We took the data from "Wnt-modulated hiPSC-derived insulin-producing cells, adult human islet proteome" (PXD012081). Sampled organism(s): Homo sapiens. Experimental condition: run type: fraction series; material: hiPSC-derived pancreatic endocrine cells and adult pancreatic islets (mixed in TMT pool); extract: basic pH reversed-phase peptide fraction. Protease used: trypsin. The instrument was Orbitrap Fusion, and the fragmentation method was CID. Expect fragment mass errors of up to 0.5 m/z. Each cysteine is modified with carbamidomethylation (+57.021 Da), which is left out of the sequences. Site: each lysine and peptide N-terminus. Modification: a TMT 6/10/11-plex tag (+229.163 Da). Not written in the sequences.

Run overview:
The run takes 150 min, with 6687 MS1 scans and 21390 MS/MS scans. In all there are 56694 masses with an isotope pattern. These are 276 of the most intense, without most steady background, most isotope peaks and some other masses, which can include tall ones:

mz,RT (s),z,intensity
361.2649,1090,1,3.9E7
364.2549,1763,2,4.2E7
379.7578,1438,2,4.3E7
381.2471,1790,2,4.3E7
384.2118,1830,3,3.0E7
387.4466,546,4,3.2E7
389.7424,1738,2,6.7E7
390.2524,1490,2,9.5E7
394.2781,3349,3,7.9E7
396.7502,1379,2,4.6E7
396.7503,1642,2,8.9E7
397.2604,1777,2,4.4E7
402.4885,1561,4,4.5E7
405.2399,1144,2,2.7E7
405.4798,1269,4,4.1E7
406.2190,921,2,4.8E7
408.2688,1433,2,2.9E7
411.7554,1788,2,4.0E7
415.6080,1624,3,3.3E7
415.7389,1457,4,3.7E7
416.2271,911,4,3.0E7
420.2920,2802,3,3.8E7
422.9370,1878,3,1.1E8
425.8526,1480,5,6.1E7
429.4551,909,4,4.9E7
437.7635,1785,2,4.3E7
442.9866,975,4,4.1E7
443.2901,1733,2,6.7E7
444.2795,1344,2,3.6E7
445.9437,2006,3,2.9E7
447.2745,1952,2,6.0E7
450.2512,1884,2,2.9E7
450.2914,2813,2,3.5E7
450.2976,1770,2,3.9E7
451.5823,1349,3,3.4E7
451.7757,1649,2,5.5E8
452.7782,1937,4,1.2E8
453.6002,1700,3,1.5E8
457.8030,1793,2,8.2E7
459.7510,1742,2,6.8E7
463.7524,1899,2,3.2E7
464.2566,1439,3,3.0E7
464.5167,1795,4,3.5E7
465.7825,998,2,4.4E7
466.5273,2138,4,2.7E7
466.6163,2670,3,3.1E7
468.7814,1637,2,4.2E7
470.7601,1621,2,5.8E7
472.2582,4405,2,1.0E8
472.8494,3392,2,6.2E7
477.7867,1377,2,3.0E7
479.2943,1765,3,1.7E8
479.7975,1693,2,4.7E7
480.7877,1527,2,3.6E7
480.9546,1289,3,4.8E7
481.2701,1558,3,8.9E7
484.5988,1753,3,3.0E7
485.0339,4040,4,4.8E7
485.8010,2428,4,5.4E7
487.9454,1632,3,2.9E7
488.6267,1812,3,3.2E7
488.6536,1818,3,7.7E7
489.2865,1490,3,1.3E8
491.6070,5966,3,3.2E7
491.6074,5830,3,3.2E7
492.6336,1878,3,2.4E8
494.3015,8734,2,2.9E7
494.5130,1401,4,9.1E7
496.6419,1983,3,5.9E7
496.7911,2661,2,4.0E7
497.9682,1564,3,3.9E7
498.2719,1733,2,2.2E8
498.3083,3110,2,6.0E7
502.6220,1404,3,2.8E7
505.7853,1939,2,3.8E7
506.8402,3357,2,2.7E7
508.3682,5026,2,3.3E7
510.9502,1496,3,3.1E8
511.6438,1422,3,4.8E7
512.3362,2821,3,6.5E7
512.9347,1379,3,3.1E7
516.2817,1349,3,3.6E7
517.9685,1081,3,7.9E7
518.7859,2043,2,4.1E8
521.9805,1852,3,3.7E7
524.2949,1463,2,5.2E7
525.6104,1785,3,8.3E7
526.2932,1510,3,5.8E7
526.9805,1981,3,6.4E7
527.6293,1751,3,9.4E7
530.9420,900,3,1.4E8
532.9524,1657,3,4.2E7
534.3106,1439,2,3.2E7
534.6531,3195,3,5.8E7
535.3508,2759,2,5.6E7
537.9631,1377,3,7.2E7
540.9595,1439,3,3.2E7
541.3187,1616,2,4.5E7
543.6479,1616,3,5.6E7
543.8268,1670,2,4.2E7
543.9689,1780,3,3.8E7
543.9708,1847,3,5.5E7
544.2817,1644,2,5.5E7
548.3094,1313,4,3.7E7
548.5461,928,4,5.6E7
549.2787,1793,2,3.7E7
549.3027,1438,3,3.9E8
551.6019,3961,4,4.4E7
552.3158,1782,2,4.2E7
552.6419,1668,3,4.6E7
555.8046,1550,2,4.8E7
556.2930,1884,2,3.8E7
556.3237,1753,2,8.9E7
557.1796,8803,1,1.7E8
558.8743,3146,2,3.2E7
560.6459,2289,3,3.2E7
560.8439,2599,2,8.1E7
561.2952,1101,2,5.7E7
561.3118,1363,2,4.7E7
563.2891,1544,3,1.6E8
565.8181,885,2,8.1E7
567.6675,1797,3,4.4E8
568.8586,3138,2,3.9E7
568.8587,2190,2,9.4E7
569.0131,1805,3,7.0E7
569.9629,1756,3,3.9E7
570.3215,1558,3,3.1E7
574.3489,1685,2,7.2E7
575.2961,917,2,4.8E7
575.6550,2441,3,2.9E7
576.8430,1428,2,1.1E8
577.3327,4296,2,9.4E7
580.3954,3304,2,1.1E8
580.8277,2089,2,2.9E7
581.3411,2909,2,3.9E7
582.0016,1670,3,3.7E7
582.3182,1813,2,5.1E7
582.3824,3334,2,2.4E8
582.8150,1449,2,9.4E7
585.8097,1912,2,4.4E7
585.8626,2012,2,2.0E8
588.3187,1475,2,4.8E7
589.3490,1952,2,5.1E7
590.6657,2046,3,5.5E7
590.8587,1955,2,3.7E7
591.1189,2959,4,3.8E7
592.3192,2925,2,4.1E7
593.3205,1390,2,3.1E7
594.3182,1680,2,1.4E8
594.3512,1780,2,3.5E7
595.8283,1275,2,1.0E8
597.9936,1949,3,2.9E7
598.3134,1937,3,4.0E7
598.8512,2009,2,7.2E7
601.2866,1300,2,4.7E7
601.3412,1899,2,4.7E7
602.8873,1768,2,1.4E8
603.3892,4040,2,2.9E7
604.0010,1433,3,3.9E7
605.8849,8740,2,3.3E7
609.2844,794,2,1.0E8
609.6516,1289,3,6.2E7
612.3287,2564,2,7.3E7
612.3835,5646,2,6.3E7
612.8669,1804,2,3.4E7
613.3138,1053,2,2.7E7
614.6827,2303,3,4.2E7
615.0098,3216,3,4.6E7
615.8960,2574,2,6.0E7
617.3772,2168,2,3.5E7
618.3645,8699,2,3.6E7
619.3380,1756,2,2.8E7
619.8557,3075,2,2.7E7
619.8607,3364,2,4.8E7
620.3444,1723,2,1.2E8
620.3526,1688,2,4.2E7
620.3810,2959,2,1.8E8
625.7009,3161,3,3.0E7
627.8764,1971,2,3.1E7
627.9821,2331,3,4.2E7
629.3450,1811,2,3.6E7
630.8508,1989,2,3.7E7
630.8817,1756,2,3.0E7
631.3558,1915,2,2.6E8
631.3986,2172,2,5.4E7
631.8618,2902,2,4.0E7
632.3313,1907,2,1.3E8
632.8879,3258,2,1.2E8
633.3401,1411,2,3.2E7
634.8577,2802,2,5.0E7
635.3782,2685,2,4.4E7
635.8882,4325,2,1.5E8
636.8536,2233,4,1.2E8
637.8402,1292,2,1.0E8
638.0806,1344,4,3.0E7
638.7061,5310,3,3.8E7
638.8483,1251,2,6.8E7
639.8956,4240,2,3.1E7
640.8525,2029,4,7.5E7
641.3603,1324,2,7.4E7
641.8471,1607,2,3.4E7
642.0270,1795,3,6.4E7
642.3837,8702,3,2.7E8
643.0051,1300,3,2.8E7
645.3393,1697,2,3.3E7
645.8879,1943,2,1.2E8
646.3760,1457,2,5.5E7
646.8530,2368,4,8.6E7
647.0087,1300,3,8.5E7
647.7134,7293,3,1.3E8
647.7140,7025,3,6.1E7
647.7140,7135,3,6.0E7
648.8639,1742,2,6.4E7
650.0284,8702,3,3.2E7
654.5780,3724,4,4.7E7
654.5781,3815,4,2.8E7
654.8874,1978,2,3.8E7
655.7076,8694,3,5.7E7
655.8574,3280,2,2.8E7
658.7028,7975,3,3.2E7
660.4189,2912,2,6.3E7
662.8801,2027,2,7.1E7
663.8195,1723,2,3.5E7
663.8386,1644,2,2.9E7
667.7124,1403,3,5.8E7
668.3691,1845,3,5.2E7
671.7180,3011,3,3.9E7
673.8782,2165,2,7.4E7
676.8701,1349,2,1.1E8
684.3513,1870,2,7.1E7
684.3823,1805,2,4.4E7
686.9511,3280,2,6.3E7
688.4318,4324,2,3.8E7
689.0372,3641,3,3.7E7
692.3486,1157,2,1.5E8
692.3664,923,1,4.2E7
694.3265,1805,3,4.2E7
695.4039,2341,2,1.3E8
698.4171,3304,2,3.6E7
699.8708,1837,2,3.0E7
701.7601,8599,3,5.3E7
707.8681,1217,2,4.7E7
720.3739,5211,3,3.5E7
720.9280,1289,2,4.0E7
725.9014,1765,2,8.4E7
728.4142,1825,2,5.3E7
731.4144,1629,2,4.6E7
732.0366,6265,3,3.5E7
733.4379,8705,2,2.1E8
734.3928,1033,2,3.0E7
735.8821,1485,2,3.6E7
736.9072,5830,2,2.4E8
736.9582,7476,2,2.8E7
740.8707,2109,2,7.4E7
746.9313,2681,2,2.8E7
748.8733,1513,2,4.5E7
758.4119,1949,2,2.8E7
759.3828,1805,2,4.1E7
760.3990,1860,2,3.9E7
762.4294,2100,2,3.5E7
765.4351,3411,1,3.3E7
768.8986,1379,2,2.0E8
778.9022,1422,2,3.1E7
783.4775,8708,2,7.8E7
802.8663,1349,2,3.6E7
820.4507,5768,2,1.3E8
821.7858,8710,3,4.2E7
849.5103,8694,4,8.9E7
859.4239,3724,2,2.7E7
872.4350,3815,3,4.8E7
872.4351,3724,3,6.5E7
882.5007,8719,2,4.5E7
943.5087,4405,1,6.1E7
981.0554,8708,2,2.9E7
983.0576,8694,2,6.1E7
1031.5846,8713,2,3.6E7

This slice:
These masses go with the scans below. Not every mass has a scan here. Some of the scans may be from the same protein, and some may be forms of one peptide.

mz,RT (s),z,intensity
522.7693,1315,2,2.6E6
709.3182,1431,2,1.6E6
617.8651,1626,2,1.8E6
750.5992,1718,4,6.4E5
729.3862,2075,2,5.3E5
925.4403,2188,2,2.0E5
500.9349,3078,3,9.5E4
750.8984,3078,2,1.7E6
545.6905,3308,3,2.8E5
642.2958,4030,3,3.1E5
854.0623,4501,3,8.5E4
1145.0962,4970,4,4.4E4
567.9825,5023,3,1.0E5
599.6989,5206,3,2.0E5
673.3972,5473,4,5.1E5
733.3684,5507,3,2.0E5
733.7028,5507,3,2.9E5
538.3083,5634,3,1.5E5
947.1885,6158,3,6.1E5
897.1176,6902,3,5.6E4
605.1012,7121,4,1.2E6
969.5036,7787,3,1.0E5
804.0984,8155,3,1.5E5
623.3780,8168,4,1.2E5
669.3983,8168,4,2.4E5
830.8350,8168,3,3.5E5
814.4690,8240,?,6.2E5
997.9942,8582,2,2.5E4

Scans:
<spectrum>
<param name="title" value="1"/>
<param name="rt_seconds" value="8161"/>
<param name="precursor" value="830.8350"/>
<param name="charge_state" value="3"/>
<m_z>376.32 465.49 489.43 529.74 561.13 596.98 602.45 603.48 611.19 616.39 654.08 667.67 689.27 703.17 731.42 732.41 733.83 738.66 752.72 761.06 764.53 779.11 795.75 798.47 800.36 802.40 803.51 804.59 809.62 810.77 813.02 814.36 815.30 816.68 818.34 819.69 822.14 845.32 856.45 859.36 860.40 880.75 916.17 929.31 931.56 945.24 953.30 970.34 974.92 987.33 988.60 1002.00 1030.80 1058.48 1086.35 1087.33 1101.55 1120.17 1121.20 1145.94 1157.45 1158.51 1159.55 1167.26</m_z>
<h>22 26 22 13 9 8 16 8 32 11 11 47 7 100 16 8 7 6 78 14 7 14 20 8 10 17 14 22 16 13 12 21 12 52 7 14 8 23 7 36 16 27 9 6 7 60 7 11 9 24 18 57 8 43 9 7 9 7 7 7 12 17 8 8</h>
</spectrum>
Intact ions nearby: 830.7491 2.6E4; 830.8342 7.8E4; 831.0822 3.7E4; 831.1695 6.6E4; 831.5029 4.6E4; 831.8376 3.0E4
Assignments: b8++ = 703.17 | b9++ = 752.72 | b13++ = 945.24 | b14++ = 1002.00 | b10++ = 816.68 | b7++ = 667.67 | b15++ = 1058.48 | y6+ = 859.36 | b6++ = 611.19 | b12++ = 880.75 | b4++ = 465.49 | y7+ = 987.33 | b11++ = 845.32 | y1+ = 376.32 | y2+ = 489.43 | b3+ = 814.36 | y5+ = 802.40 | y3+ = 602.45 | y6+ isotope = 860.40 | y4+ = 731.42 | b3+ isotope = 815.30 | y9+ = 1157.45 | y3+ isotope = 603.48 | y4+ isotope = 732.41 | b4+ = 929.31
Top hit: KINDQYIAVQGAELIK (prob. 99%)
Source protein: Transmembrane protein 168 (TMEM168, Q9H0V1)

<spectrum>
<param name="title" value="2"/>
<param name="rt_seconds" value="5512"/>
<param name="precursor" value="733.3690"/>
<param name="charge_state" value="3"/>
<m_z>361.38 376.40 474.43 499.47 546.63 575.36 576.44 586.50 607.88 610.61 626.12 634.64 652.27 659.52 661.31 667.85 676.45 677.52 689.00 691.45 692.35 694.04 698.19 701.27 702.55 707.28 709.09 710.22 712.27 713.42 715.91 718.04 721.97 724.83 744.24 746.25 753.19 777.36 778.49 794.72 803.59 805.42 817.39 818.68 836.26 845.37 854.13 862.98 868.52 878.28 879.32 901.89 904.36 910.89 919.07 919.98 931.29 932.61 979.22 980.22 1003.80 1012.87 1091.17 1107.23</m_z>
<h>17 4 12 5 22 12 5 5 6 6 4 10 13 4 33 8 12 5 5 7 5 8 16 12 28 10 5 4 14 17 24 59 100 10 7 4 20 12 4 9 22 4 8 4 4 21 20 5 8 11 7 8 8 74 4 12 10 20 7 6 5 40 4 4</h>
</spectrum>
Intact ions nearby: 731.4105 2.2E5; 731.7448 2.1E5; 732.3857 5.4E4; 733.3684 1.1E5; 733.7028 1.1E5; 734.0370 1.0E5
Assignments: b15-H2O++ = 910.89 | y12-H2O++ = 718.04 | b16++ = 1012.87 | b10++ = 661.31 | b11-H2O++ = 702.55 | b13-H2O++ = 803.59 | b8++ = 546.63 | b14-H2O++ = 854.13 | b12-H2O++ = 753.19 | y2+ = 361.38 | y6+ = 777.36 | y5+ = 676.45 | y4+ = 575.36 | y3+ = 474.43 | y7+ = 878.28 | y10++ = 634.64 | b6+ = 817.39 | y7+ isotope = 879.32 | y11++ = 691.45 | b3+ = 499.47 | b4+ = 586.50 | b14++ = 862.98 | y4+ isotope = 576.44 | y5+ isotope = 677.52 | y6+ isotope = 778.49
Top hit: VGLSCANCQTTTTTLWR (prob. 99%)
Source protein: Transcription factor GATA-4 (GATA4, P43694)

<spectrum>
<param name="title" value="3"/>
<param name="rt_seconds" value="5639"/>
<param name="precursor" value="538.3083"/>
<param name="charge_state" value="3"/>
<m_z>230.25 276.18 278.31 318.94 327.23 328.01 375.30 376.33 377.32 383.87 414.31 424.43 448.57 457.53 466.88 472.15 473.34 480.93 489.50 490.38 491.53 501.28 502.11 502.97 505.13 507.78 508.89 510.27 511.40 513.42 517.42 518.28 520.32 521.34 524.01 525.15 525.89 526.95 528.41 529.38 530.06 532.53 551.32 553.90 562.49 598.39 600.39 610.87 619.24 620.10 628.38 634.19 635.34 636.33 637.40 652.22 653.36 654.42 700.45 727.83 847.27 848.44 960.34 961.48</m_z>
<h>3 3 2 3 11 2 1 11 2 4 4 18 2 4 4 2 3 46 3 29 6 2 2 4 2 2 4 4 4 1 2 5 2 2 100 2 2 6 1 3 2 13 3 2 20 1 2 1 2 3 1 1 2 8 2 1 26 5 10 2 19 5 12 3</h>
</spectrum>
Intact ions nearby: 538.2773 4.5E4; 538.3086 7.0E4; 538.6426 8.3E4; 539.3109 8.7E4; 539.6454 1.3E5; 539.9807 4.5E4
Assignments: b6++ = 480.93 | y2+ = 490.38 | y3+ = 653.36 | b7++ = 562.49 | b5+ = 847.27 | b5++ = 424.43 | prec-H2O+++ = 532.53 | b6+ = 960.34 | y3++ = 327.23 | y1+ = 376.33 | b4+ = 700.45 | y3-NH3+ = 636.33 | y2+ isotope = 491.53 | b5+ isotope = 848.44 | y3+ isotope = 654.42 | y4++ = 383.87 | y5++ = 457.53 | b6+ isotope = 961.48 | y2-NH3+ = 473.34 | y1+ isotope = 377.32 | y3-NH3+ isotope = 637.40
Top hit: NNLEFIYNK (prob. 99%)
Source protein: Dolichyl-diphosphooligosaccharide--protein glycosyltransferase subunit TUSC3 (TUSC3, Q13454)

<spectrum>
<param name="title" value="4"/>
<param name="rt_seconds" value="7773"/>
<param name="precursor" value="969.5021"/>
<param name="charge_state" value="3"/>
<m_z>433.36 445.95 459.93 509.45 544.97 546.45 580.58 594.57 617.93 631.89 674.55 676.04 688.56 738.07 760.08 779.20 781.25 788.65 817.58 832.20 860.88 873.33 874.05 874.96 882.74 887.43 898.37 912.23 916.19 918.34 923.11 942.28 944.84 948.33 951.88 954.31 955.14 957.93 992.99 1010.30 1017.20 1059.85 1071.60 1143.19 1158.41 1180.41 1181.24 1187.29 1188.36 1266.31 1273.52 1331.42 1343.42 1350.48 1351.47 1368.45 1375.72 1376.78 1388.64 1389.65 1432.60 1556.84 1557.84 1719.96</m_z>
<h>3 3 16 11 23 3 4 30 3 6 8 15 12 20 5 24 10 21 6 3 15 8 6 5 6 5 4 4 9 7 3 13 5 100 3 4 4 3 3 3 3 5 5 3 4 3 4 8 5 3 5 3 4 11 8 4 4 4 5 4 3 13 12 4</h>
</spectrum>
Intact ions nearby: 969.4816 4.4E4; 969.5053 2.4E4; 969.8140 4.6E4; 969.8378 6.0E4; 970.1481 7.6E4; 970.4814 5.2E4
Assignments: b9++ = 594.57 | y13++ = 779.20 | b8++ = 544.97 | y5+ = 788.65 | b6++ = 459.93 | y14++ = 860.88 | b10++ = 676.04 | y13+ = 1556.84 | y13+ isotope = 1557.84 | b7++ = 509.45 | b10+ = 1350.48 | b5+ = 781.25 | b10+ isotope = 1351.47 | y4+ = 674.55 | b13++ = 817.58 | y8+ = 1071.60 | y6+ = 887.43 | y11+ = 1388.64 | y10+ = 1273.52 | b12++ = 760.08 | b20++ = 1181.24 | y11+ isotope = 1389.65 | y14+ = 1719.96 | y2+ = 433.36 | y3+ = 546.45 | b22++ = 1266.31
Top hit: YESGDHVAVYPAN(deam)DSALVNQLGK (prob. 98%)
Source protein: NADPH--cytochrome P450 reductase (POR, P16435)

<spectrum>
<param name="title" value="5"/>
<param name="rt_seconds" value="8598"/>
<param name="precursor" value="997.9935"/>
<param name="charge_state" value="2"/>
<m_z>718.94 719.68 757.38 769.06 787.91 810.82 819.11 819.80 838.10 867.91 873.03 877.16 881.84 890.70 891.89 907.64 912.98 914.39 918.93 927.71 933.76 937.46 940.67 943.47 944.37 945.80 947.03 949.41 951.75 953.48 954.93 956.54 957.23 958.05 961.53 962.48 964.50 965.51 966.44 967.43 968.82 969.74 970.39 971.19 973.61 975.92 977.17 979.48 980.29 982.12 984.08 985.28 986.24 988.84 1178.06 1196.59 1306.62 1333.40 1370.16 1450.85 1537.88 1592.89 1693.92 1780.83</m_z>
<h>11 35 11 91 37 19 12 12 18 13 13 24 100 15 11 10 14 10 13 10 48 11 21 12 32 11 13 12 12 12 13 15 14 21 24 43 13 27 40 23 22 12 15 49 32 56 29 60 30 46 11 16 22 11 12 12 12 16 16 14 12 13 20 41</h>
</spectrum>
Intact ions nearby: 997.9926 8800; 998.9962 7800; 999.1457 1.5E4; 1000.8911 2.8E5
Assignments: b15+ = 1780.83 | b14+ = 1693.92 | b13+ = 1592.89 | prec-H2O++ = 988.84 | b5+ = 757.38
Top hit: ADLVESLCSESTATSPV (prob. 90%)
Source protein: Tumor necrosis factor receptor superfamily member 16 (NGFR, P08138)

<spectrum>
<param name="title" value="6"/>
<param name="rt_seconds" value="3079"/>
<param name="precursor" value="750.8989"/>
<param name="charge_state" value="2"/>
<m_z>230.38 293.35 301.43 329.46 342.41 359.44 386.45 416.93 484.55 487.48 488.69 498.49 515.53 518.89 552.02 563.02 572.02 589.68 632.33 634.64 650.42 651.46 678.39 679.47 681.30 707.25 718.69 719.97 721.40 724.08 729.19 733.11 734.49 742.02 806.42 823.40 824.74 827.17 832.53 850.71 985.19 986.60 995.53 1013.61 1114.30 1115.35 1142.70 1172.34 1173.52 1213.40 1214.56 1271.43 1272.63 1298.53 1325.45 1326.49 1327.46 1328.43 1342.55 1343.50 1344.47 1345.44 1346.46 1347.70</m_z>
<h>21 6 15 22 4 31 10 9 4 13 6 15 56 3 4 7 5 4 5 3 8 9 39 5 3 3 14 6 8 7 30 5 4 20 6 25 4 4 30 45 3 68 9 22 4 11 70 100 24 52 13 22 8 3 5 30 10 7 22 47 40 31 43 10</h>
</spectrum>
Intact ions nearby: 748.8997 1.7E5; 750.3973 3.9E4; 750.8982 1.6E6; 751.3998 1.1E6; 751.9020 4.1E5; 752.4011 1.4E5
Assignments: y10+ = 1172.34 | b8+ = 1142.70 | y8+ = 986.60 | b3+ = 515.53 | b6+ = 850.71 | b4+ = 678.39 | y3+ = 359.44 | b6-H2O+ = 832.53 | y7+ = 823.40 | y10+ isotope = 1173.52 | b7+ = 1013.61 | b1+ = 329.46 | prec-H2O++ = 742.02 | a1+ = 301.43 | a3+ = 487.48 | y9+ = 1115.35 | b2+ = 386.45 | y5+ = 651.46 | b7-H2O+ = 995.53 | a4+ = 650.42 | y7-NH3+ = 806.42 | b4+ isotope = 679.47 | y3-NH3+ = 342.41 | y6-H2O+ = 734.49
Top hit: VGEYATYEAIR (prob. 99%)
Source protein: Matrix metalloproteinase-14 (MMP14, P50281)

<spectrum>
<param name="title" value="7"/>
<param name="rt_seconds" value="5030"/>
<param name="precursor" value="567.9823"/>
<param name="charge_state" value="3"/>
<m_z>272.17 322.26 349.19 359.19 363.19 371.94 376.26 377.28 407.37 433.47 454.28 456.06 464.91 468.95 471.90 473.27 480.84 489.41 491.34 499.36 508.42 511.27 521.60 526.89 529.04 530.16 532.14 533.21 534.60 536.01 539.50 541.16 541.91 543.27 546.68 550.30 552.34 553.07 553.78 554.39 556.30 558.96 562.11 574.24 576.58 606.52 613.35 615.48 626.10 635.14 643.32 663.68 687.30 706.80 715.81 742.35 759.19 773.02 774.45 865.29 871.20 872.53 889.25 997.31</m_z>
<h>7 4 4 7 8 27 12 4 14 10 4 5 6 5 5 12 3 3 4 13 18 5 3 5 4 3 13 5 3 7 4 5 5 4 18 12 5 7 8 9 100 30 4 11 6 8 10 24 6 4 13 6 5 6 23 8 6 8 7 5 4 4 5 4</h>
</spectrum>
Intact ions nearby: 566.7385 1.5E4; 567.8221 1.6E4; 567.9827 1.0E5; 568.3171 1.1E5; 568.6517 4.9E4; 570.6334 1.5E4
Assignments: b10-H2O++ or y5-H2O+ = 556.30 | b11++ = 615.48 | b13++ = 715.81 | b9++ = 508.42 | b7++ = 407.37 | b9-H2O++ = 499.36 | b5+ = 643.32 | y4+ or a3+ = 473.27 | y5+ = 574.24 | b4-H2O+ = 554.39 | b11-H2O++ = 606.52 | b6+ = 742.35 | y3+ = 359.19 | y7+ = 774.45 | y2+ = 272.17 | y6+ = 687.30 | y9++ = 480.84
Top hit: ALSAAVADSLTNSPR (prob. 99%)
Source protein: Genetic suppressor element 1 (GSE1, Q14687)

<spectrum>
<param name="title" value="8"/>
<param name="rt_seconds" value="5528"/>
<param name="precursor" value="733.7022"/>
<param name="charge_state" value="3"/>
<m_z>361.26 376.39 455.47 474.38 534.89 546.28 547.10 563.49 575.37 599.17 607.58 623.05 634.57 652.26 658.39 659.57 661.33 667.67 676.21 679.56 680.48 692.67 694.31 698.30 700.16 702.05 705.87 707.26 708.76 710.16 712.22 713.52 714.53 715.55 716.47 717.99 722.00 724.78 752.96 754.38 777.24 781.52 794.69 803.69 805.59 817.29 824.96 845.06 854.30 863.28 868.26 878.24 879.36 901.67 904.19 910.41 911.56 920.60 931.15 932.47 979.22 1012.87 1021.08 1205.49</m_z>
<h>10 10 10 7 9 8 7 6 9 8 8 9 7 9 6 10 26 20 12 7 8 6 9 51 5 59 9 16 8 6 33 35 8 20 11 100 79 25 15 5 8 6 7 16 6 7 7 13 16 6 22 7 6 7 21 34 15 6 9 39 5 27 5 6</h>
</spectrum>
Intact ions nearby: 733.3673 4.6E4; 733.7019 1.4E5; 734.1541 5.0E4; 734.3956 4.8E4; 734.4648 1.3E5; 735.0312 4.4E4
Assignments: y12-H2O++ = 717.99 | b15-H2O++ = 910.41 | b16++ = 1012.87 | b12-H2O++ = 752.96 | y5+ = 676.21 | y2+ = 361.26 | y4+ = 575.37 | y6+ = 777.24 | b8++ = 546.28 | y3+ = 474.38 | b6+ = 817.29 | y10++ = 634.57 | y5-H2O+ = 658.39
Top hit: VGLSCANCQTTTTTLWR picked at isotope +1 (prob. 45%); alternatively VGLSCAN(deam)CQTTTTTLWR (prob. 40%)
Source protein: Transcription factor GATA-4 (GATA4, P43694)

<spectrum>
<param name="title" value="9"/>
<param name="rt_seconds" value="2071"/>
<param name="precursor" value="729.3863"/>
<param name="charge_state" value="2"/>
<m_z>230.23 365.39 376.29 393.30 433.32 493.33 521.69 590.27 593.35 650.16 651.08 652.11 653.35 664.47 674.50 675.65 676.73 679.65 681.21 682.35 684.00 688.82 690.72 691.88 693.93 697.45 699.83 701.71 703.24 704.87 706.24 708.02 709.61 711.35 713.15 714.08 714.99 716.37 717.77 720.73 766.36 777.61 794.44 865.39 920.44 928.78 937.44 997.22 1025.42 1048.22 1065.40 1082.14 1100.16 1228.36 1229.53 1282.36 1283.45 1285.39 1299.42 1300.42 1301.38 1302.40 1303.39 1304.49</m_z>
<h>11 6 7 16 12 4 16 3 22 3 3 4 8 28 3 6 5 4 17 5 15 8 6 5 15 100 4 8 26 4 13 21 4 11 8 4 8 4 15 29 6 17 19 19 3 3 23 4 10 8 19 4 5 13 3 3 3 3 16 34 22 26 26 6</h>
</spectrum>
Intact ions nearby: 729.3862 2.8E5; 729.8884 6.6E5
Assignments: prec-H2O++ = 720.73 | y4+ = 664.47 | y6+ = 937.44 | y3+ = 593.35 | b4+ = 794.44 | y7+ or b7-NH3+ = 1065.40 | b5+ = 865.39 | y5+ = 777.61 | b3+ = 681.21 | b1+ = 393.30 | y2+ = 433.32 | b6+ = 1025.42 | a3+ = 653.35 | y1+ = 376.29 | a1+ = 365.39 | a4+ = 766.36 | b3+ isotope = 682.35 | a2+ = 493.33 | y6-NH3+ = 920.44
Top hit: YQCLACGK (prob. 99%)
Source protein: Transcriptional regulator Kaiso (ZBTB33, Q86T24)

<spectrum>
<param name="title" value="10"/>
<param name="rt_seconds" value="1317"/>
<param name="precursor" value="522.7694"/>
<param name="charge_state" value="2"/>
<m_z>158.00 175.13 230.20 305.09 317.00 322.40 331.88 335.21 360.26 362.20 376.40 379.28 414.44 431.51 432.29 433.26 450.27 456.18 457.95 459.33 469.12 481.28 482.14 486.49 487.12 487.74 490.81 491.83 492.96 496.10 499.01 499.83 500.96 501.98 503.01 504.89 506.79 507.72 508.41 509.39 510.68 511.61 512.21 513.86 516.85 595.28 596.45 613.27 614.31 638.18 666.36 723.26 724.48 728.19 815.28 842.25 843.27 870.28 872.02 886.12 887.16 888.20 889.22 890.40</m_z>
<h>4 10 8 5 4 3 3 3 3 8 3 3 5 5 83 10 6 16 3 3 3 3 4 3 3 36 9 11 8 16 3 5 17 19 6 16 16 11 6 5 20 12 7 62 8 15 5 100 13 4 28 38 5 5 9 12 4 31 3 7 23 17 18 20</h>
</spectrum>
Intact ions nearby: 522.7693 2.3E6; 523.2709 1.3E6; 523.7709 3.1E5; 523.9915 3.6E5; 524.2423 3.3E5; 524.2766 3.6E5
Assignments: y5+ = 613.27 | b2+ = 432.29 | prec-H2O++ = 513.86 | b5+ = 723.26 | b6+ = 870.28 | b4+ = 666.36 | b3+ = 595.28 | y5+ isotope = 614.31 | y1+ = 175.13 | b2+ isotope = 433.26 | y3-NH3+ = 362.20 | y4+ = 450.27 | y2-NH3+ = 305.09 | b3+ isotope = 596.45 | y1-NH3+ = 158.00 | y3+ = 379.28
Top hit: SDYAGFR (prob. 99%)
Source protein: Structural maintenance of chromosomes flexible hinge domain-containing protein 1 (SMCHD1, A6NHR9)

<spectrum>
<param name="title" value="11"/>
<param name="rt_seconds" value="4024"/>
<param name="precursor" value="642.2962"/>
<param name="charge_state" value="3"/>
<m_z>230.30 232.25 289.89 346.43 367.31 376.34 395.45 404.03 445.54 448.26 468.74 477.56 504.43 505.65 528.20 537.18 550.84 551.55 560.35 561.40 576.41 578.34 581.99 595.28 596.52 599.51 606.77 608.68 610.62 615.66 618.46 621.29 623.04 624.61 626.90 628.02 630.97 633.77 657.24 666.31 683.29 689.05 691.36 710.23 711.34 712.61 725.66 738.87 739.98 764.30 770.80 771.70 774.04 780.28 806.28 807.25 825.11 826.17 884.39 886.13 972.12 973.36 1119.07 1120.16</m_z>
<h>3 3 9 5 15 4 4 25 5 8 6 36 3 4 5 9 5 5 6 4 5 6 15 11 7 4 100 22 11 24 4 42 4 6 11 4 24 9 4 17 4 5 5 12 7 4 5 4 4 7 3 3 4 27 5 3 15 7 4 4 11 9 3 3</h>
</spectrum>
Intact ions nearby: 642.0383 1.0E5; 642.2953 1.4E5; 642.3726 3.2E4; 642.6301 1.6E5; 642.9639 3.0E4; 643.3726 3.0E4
Assignments: b6++ = 477.56 | y13++ = 780.28 | b5++ or y7-H2O++ = 404.03 | b8++ or y10-H2O++ = 608.68 | y7+ = 825.11 | b1+ = 367.31 | y6+ = 710.23 | y5+ = 595.28 | b3++ = 289.89 | y4+ = 448.26 | y7+ isotope = 826.17 | y6+ isotope = 711.34 | b3+ = 578.34 | b5+ = 806.28 | b4+ = 691.36 | b7++ = 550.84 | b5+ isotope = 807.25 | y2+ = 232.25
Top hit: HPNLDM(ox)FDDFSEGR (prob. 99%)
Source protein: Transcription factor GATA-4 (GATA4, P43694)

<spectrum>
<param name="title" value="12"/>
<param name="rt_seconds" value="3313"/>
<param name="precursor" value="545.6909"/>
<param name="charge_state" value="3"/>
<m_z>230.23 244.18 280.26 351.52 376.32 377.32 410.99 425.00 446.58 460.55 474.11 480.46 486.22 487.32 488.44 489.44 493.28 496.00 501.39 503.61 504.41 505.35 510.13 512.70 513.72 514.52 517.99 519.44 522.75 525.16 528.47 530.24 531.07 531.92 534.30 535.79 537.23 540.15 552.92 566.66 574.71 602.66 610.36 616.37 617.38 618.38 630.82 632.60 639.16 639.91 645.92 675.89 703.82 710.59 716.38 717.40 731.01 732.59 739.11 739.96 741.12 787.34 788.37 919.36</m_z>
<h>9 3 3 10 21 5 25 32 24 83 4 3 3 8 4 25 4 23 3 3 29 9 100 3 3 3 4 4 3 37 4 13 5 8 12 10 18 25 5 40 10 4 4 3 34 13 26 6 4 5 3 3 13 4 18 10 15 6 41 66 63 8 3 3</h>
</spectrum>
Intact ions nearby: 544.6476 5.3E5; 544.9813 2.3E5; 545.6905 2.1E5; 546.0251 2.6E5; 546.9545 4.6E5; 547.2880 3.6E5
Assignments: b5++ = 510.13 | b4++ = 460.55 | b6++ = 566.66 | y7++ = 525.16 | y3+ = 617.38 | b3++ = 425.00 | y2+ = 504.41 | b7++ = 630.82 | y1+ = 376.32 | y4+ = 716.38 | y3+ isotope = 618.38 | b2++ = 351.52 | y4+ isotope = 717.40 | y2+ isotope = 505.35 | y2-NH3+ = 487.32 | y1+ isotope = 377.32
Top hit: KNFAVLQK (prob. 99%)
Source protein: Clustered mitochondria protein homolog (CLUH, O75153)

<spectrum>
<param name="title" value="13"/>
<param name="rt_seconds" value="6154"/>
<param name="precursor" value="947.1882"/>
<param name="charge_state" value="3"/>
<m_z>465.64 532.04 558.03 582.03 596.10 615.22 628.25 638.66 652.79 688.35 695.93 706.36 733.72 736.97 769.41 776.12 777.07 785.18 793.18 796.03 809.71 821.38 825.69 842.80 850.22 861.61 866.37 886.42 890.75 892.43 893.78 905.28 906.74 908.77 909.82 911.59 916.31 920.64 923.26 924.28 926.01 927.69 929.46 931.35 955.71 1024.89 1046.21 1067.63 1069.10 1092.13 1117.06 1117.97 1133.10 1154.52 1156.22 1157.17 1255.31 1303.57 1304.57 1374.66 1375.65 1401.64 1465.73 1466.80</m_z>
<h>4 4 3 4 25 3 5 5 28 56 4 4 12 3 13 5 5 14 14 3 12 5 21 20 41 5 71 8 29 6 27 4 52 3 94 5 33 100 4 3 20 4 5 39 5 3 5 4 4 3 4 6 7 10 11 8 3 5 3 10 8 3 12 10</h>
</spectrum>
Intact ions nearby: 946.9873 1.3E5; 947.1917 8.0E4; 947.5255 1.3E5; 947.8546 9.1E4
Assignments: b8++ or y4-H2O+ = 688.35 | b7++ = 652.79 | b6++ = 596.10 | y13++ = 825.69 | b11++ = 842.80 | b10++ = 793.18 | y11+ = 1465.73 | y11++ = 733.72 | y8+ = 1156.22 | b8+ = 1374.66 | y11+ isotope = 1466.80 | y8+ isotope = 1157.17 | b8+ isotope = 1375.65 | b7+ = 1303.57 | y9++ = 628.25 | y5+ = 821.38 | b15++ = 1067.63 | b7+ isotope = 1304.57
Top hit: KFAQEQIAPLVSTM(ox)DENSK (prob. 99%)
Source protein: Short/branched chain specific acyl-CoA dehydrogenase, mitochondrial (ACADSB, P45954)

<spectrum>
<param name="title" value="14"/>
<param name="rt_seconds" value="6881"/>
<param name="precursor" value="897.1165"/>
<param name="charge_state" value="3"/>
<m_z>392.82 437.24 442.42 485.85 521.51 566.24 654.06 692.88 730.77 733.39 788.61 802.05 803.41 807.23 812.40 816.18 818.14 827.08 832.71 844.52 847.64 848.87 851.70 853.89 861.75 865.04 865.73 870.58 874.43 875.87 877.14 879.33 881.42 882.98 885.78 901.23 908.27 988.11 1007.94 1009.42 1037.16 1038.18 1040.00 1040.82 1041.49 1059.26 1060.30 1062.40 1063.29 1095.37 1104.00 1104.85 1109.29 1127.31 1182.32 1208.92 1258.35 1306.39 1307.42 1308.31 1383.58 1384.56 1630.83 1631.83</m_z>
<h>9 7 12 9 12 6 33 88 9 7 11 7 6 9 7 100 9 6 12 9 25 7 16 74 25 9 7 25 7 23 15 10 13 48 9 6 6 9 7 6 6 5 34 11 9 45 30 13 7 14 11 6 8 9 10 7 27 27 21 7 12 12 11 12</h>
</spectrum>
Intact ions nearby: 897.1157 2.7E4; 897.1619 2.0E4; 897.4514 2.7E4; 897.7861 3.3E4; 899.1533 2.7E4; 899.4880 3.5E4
Assignments: y14++ = 816.18 | b9+ = 1059.26 | y11++ = 654.06 | b9+ isotope = 1060.30 | y11+ = 1306.39 | b22++ = 1258.35 | y11+ isotope = 1307.42 | y15++ = 851.70 | b19++ = 1062.40 | y14+ isotope = 1631.83 | b12+ = 1383.58 | b12+ isotope = 1384.56 | y14+ = 1630.83 | y18++ = 988.11 | y16-H2O++ = 885.78 | b20++ = 1127.31 | b9-H2O+ = 1041.49 | y3+ = 437.24 | b6+ = 802.05 | y7+ = 908.27 | y8+ = 1037.16 | b7+ = 901.23 | y4+ = 566.24 | b15++ = 827.08
Top hit: SPPM(ox)GSVSAPNLPTAEDNLEYVR (prob. 70%); alternatively SPP(ox)MGSVSAPNLPTAEDNLEYVR (prob. 10%); alternatively SP(ox)PMGSVSAPNLPTAEDNLEYVR (prob. 10%)
Source protein: Crk-like protein (CRKL, P46109)

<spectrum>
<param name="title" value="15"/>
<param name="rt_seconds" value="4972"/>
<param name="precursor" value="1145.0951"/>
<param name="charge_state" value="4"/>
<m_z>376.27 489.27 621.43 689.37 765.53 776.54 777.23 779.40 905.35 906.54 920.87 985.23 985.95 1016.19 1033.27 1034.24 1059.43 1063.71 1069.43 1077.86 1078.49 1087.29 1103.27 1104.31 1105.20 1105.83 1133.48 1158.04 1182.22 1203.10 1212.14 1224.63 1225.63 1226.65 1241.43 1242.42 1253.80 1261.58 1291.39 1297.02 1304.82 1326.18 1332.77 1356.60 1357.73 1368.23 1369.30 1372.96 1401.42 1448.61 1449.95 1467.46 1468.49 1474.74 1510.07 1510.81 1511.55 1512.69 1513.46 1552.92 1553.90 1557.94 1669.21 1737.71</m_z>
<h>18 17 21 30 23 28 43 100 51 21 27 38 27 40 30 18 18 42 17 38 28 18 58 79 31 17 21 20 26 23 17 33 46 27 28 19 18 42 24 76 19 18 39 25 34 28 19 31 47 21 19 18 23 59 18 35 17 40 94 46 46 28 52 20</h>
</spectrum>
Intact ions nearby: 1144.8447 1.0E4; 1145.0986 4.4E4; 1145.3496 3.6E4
Assignments: b11++ = 779.40 | y8+ = 1104.31 | b22++ = 1297.02 | b9+ = 1103.27 | y6+ = 905.35 | b21++ = 1261.58 | b26++ = 1512.69 | b23++ = 1332.77 | b15++ or b8-NH3+ = 985.23 | b17++ = 1077.86 | b32+++ = 1224.63 | y35+++ = 1372.96 | y8+ isotope = 1105.20 | y4+ = 689.37 | y7+ = 1033.27 | y9+ = 1241.43 | b24++ = 1368.23 | b14++ = 920.87 | y10+ = 1356.60 | y20+++ = 765.53 | y6+ isotope = 906.54 | y9++ = 621.43 | b25++ = 1448.61 | y29++ = 1737.71 | y9+ isotope = 1242.42 | y7+ isotope = 1034.24 | y1+ = 376.27 | y27++ = 1510.07 | y2+ = 489.27
Top hit: GSSPQNTTTPKPSVEGQQPAAAAACEPVDHAQSESILK picked at isotope +1 (prob. 65%); alternatively GSSPQNTTTPKPSVEGQQPAAAAACEPVDHAQ(deam)SESILK (prob. 30%)
Source protein: Inverted formin-2 (INF2, Q27J81)

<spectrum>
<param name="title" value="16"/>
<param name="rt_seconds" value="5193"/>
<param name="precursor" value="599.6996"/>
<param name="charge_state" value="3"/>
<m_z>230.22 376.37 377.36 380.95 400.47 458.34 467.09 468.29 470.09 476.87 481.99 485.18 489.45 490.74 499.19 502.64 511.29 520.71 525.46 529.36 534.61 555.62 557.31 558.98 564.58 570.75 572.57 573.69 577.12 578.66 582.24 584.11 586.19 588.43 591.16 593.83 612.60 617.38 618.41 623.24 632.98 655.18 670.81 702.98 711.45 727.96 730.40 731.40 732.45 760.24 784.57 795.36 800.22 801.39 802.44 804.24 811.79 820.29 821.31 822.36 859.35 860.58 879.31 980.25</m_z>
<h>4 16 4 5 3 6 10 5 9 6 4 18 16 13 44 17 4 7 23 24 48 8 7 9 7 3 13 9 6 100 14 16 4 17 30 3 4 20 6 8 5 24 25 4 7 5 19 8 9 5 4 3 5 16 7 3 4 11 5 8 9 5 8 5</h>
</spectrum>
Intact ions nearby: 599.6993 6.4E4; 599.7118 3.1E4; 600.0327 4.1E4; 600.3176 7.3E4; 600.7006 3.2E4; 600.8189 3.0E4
Assignments: b8++ = 534.61 | b3+ or b7++ = 499.19 | b9++ = 591.16 | b10++ = 655.18 | b8-H2O++ = 525.46 | y3+ = 617.38 | y4+ = 730.40 | y2+ = 489.45 | y5+ = 801.39 | y1+ = 376.37 | b6+ = 859.35 | y6++ = 470.09 | y4+ isotope = 731.40 | y5+ isotope = 802.44 | b11++ = 711.45 | y3+ isotope = 618.41 | b5+ = 760.24 | y1+ isotope = 377.36
Top hit: VLGNM(ox)VHAIQIK (prob. 99%)
Source protein: Neurofibromin (NF1, P21359)

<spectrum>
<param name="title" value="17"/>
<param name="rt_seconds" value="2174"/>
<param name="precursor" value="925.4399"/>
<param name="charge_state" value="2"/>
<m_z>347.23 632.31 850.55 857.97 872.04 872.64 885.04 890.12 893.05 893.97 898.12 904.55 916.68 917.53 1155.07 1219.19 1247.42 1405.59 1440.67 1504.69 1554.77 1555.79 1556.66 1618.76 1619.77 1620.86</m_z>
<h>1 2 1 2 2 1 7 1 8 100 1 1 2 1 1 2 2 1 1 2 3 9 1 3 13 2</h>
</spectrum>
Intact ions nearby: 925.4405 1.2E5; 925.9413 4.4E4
Assignments: b12+ = 1618.76 | b11+ = 1504.69 | b10+ = 1405.59
Top hit: M(ox)NIN(deam)GQWEGEVNGR (prob. 40%); alternatively M(ox)N(deam)INGQWEGEVNGR (prob. 15%)
Source protein: Crk-like protein (CRKL, P46109), if the peptide is right

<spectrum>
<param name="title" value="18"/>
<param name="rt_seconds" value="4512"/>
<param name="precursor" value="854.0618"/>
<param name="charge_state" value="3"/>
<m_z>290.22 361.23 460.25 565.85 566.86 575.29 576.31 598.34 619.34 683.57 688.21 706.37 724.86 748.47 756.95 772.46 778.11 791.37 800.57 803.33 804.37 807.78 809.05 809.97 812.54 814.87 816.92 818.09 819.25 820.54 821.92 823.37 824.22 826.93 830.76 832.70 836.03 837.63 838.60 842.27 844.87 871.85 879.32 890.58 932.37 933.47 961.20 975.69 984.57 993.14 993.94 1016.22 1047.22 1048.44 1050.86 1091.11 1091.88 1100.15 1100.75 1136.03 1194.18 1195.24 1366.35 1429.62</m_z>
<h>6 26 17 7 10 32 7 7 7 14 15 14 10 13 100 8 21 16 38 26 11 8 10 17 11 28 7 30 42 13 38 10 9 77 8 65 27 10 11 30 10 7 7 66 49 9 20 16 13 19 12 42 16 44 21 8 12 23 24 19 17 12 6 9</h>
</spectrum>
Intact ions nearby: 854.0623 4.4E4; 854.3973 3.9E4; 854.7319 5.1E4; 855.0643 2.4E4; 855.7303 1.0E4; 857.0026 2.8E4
Assignments: b12++ = 756.95 | b14-H2O++ = 826.93 | y8+ = 890.58 | b7+ = 932.37 | y10+ = 1048.44 | b6+ = 819.25 | b13++ = 800.57 | y5+ = 575.29 | y15++ = 814.87 | b14++ = 836.03 | y3+ = 361.23 | y7+ = 803.33 | b19++ = 1100.75 | b18++ = 1050.86 | y9+ = 961.20 | b20++ = 1136.03 | y4+ = 460.25 | b13-H2O++ or a6+ = 791.37 | y6+ or b5-H2O+ = 688.21 | b5+ = 706.37 | b11++ or y13++ = 683.57 | b17-H2O++ = 984.57 | y7+ isotope = 804.37 | b7+ isotope = 933.47 | y16++ = 871.85 | b4+ = 619.34 | y11++ = 598.34 | y5+ isotope = 576.31 | b15++ = 879.32 | y2+ = 290.22 | y13+ = 1366.35
Top hit: SQSSSLLDM(ox)GNM(ox)SASDLDVADR (prob. 99%)
Source protein: Exocyst complex component 1 (EXOC1, Q9NV70)

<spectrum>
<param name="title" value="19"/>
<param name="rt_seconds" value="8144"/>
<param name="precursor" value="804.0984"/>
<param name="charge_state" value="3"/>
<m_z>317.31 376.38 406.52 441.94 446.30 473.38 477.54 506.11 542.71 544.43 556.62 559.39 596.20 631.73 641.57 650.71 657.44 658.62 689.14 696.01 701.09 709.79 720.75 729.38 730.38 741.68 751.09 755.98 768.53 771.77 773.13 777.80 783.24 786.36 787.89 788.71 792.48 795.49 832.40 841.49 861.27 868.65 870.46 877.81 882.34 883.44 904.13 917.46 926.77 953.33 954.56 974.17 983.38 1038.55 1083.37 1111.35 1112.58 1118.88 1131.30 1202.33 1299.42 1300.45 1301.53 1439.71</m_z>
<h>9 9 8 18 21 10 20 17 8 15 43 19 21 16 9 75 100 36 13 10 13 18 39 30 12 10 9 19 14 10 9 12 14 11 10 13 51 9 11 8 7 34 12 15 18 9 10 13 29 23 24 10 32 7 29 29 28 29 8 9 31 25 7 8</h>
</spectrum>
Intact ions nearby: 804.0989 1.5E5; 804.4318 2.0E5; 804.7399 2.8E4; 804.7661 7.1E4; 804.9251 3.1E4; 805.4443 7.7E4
Assignments: b5+ = 657.44 | y13++ = 650.71 | b11++ = 556.62 | b5+ isotope = 658.62 | b20++ = 983.38 | y13+ = 1299.42 | y7+ = 729.38 | b22++ = 1083.37 | b19++ = 926.77 | b23++ = 1118.88 | y13+ isotope = 1300.45 | b9+ = 953.33 | y4+ = 446.30 | y5+ = 559.39 | y16-H2O++ = 755.98 | b8+ = 882.34 | b4+ = 544.43 | y19++ = 877.81 | y14++ = 701.09 | b19-H2O++ = 917.46 | y7+ isotope = 730.38 | b17-H2O++ = 832.40 | b15++ = 741.68 | b3+ = 473.38 | b20-H2O++ = 974.17 | b1+ or y3+ = 317.31 | b8+ isotope = 883.44 | b17++ = 841.49 | y11+ = 1131.30
Top hit: SGVALPGAAGTPADSEAGLLEAAR (prob. 99%)
Source protein: Inactive phospholipase C-like protein 1 (PLCL1, Q15111)

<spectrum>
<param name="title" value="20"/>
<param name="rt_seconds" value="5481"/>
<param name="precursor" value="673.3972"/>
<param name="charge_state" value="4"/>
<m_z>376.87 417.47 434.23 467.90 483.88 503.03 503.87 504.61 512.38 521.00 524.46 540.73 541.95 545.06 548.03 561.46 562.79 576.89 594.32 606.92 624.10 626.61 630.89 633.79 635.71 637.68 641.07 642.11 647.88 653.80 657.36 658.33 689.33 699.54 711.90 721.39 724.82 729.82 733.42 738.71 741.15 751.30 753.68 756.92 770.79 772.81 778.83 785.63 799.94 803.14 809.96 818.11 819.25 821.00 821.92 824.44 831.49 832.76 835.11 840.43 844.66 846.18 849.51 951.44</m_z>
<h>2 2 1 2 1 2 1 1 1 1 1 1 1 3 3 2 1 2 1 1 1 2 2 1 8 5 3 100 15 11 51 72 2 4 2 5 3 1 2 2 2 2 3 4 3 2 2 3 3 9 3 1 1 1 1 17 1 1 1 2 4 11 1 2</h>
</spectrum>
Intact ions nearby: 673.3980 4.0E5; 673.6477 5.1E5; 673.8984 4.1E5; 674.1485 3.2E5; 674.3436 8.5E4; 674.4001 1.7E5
Assignments: b11++ = 647.88 | y9++ = 756.92 | y8++ = 699.54 | y10++ = 785.63
Top hit: LNRLPAAGVGDM(ox)VM(ox)ATVKK (prob. 90%)
Source protein: Large ribosomal subunit protein uL14 (RPL23, P62829)

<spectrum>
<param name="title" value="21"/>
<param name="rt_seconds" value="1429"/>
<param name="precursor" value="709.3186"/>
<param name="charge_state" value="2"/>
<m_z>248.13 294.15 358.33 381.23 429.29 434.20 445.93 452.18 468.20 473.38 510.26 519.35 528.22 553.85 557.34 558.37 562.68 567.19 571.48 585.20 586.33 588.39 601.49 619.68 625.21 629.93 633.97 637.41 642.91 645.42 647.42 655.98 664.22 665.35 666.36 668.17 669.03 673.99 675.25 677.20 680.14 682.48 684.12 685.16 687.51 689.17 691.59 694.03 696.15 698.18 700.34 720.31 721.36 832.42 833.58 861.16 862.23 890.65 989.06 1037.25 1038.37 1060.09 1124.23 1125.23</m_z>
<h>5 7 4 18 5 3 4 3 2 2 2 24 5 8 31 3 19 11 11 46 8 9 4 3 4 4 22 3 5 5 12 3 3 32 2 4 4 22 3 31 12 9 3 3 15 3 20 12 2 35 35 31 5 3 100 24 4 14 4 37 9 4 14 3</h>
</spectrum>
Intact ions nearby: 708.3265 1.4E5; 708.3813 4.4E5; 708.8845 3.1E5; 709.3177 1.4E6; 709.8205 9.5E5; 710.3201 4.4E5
Assignments: b5+ = 833.58 | y5+ = 585.20 | y6+ = 698.18 | prec-H2O++ = 700.34 | b4+ = 720.31 | b3+ = 557.34 | y7+ = 861.16 | y3+ = 381.23 | b6+ = 890.65 | y6-H2O+ = 680.14 | y5-H2O+ = 567.19 | y5+ isotope = 586.33 | y2+ = 294.15 | b4+ isotope = 721.36 | b2+ = 429.29 | y4+ = 528.22 | b1+ = 358.33 | y7+ isotope = 862.23 | b3+ isotope = 558.37
Top hit: QAQYLGM(ox)SCD (prob. 99%)
Source protein: Adenosylhomocysteinase (AHCY, P23526)

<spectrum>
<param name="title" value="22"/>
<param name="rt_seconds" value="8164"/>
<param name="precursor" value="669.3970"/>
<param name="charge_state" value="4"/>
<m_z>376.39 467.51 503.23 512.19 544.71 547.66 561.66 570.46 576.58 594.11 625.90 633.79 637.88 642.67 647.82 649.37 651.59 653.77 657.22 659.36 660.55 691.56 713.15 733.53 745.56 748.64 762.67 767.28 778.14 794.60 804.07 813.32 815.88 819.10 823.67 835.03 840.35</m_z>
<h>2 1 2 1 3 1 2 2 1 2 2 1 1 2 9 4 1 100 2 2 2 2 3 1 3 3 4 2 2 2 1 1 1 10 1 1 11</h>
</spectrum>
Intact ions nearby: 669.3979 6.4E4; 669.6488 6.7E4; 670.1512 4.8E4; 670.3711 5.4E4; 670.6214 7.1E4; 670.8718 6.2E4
Assignments: b11++ = 647.82 | b13++ = 762.67 | b12++ = 713.15 | y8++ = 691.56
Top hit: LNRLPAAGVGDMVM(ox)ATVKK (prob. 95%)
Source protein: Large ribosomal subunit protein uL14 (RPL23, P62829)

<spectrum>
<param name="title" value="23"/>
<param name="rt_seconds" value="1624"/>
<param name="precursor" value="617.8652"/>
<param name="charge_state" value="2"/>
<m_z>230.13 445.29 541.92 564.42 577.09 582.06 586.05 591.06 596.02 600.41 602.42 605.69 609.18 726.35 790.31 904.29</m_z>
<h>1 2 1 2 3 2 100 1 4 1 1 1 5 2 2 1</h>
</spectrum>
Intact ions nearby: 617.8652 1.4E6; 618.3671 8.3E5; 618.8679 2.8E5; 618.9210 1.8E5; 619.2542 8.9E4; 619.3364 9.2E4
Assignments: b2+ = 445.29
Top hit: TNPIGM(ox)K (prob. 90%)
Source protein: Ubiquitin carboxyl-terminal hydrolase 6 (USP6, P35125) (or a close relative)

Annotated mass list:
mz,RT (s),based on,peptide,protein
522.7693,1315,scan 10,SDYAGFR,SMCHD1
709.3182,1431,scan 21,QAQYLGM(ox)SCD,AHCY
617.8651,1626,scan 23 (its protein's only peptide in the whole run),TNPIGM(ox)K,USP6 (or a close relative) (rests on one peptide)
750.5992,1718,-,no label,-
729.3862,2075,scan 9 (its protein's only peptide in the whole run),YQCLACGK,ZBTB33 (rests on one peptide)
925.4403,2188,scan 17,M(ox)NIN(deam)GQWEGEVNGR (only a guess),"CRKL, if the peptide is right"
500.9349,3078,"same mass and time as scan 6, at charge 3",VGEYATYEAIR,MMP14
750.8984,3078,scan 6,VGEYATYEAIR,MMP14
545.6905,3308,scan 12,KNFAVLQK,CLUH
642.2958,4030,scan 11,HPNLDM(ox)FDDFSEGR,GATA4
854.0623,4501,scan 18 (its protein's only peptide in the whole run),SQSSSLLDM(ox)GNM(ox)SASDLDVADR,EXOC1 (rests on one peptide)
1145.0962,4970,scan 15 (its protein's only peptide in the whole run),GSSPQNTTTPKPSVEGQQPAAAAACEPVDHAQSESILK picked at isotope +1 (uncertain),INF2 (rests on one peptide)
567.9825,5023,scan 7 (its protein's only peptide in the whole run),ALSAAVADSLTNSPR,GSE1 (rests on one peptide)
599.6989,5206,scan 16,VLGNM(ox)VHAIQIK,NF1
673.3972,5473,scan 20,LNRLPAAGVGDM(ox)VM(ox)ATVKK,RPL23
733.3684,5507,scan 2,VGLSCANCQTTTTTLWR,GATA4
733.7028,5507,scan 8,VGLSCANCQTTTTTLWR picked at isotope +1 (uncertain),GATA4
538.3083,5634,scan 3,NNLEFIYNK,TUSC3
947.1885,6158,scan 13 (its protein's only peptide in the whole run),KFAQEQIAPLVSTM(ox)DENSK,ACADSB (rests on one peptide)
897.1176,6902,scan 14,SPPM(ox)GSVSAPNLPTAEDNLEYVR (site uncertain),CRKL
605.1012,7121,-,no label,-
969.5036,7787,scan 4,YESGDHVAVYPAN(deam)DSALVNQLGK,POR
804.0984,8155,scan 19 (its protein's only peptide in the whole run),SGVALPGAAGTPADSEAGLLEAAR,PLCL1 (rests on one peptide)
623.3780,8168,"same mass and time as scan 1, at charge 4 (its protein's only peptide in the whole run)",KINDQYIAVQGAELIK,TMEM168 (rests on one peptide)
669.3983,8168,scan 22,LNRLPAAGVGDMVM(ox)ATVKK,RPL23
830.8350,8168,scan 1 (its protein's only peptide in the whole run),KINDQYIAVQGAELIK,TMEM168 (rests on one peptide)
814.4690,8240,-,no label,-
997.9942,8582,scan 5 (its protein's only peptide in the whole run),ADLVESLCSESTATSPV,NGFR (rests on one peptide)

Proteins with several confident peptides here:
- Scans 2, 8 and 11: 2 peptides of Transcription factor GATA-4 (GATA4, P43694). These scans cover residues 202-215 and 267-283 of its 442 residues.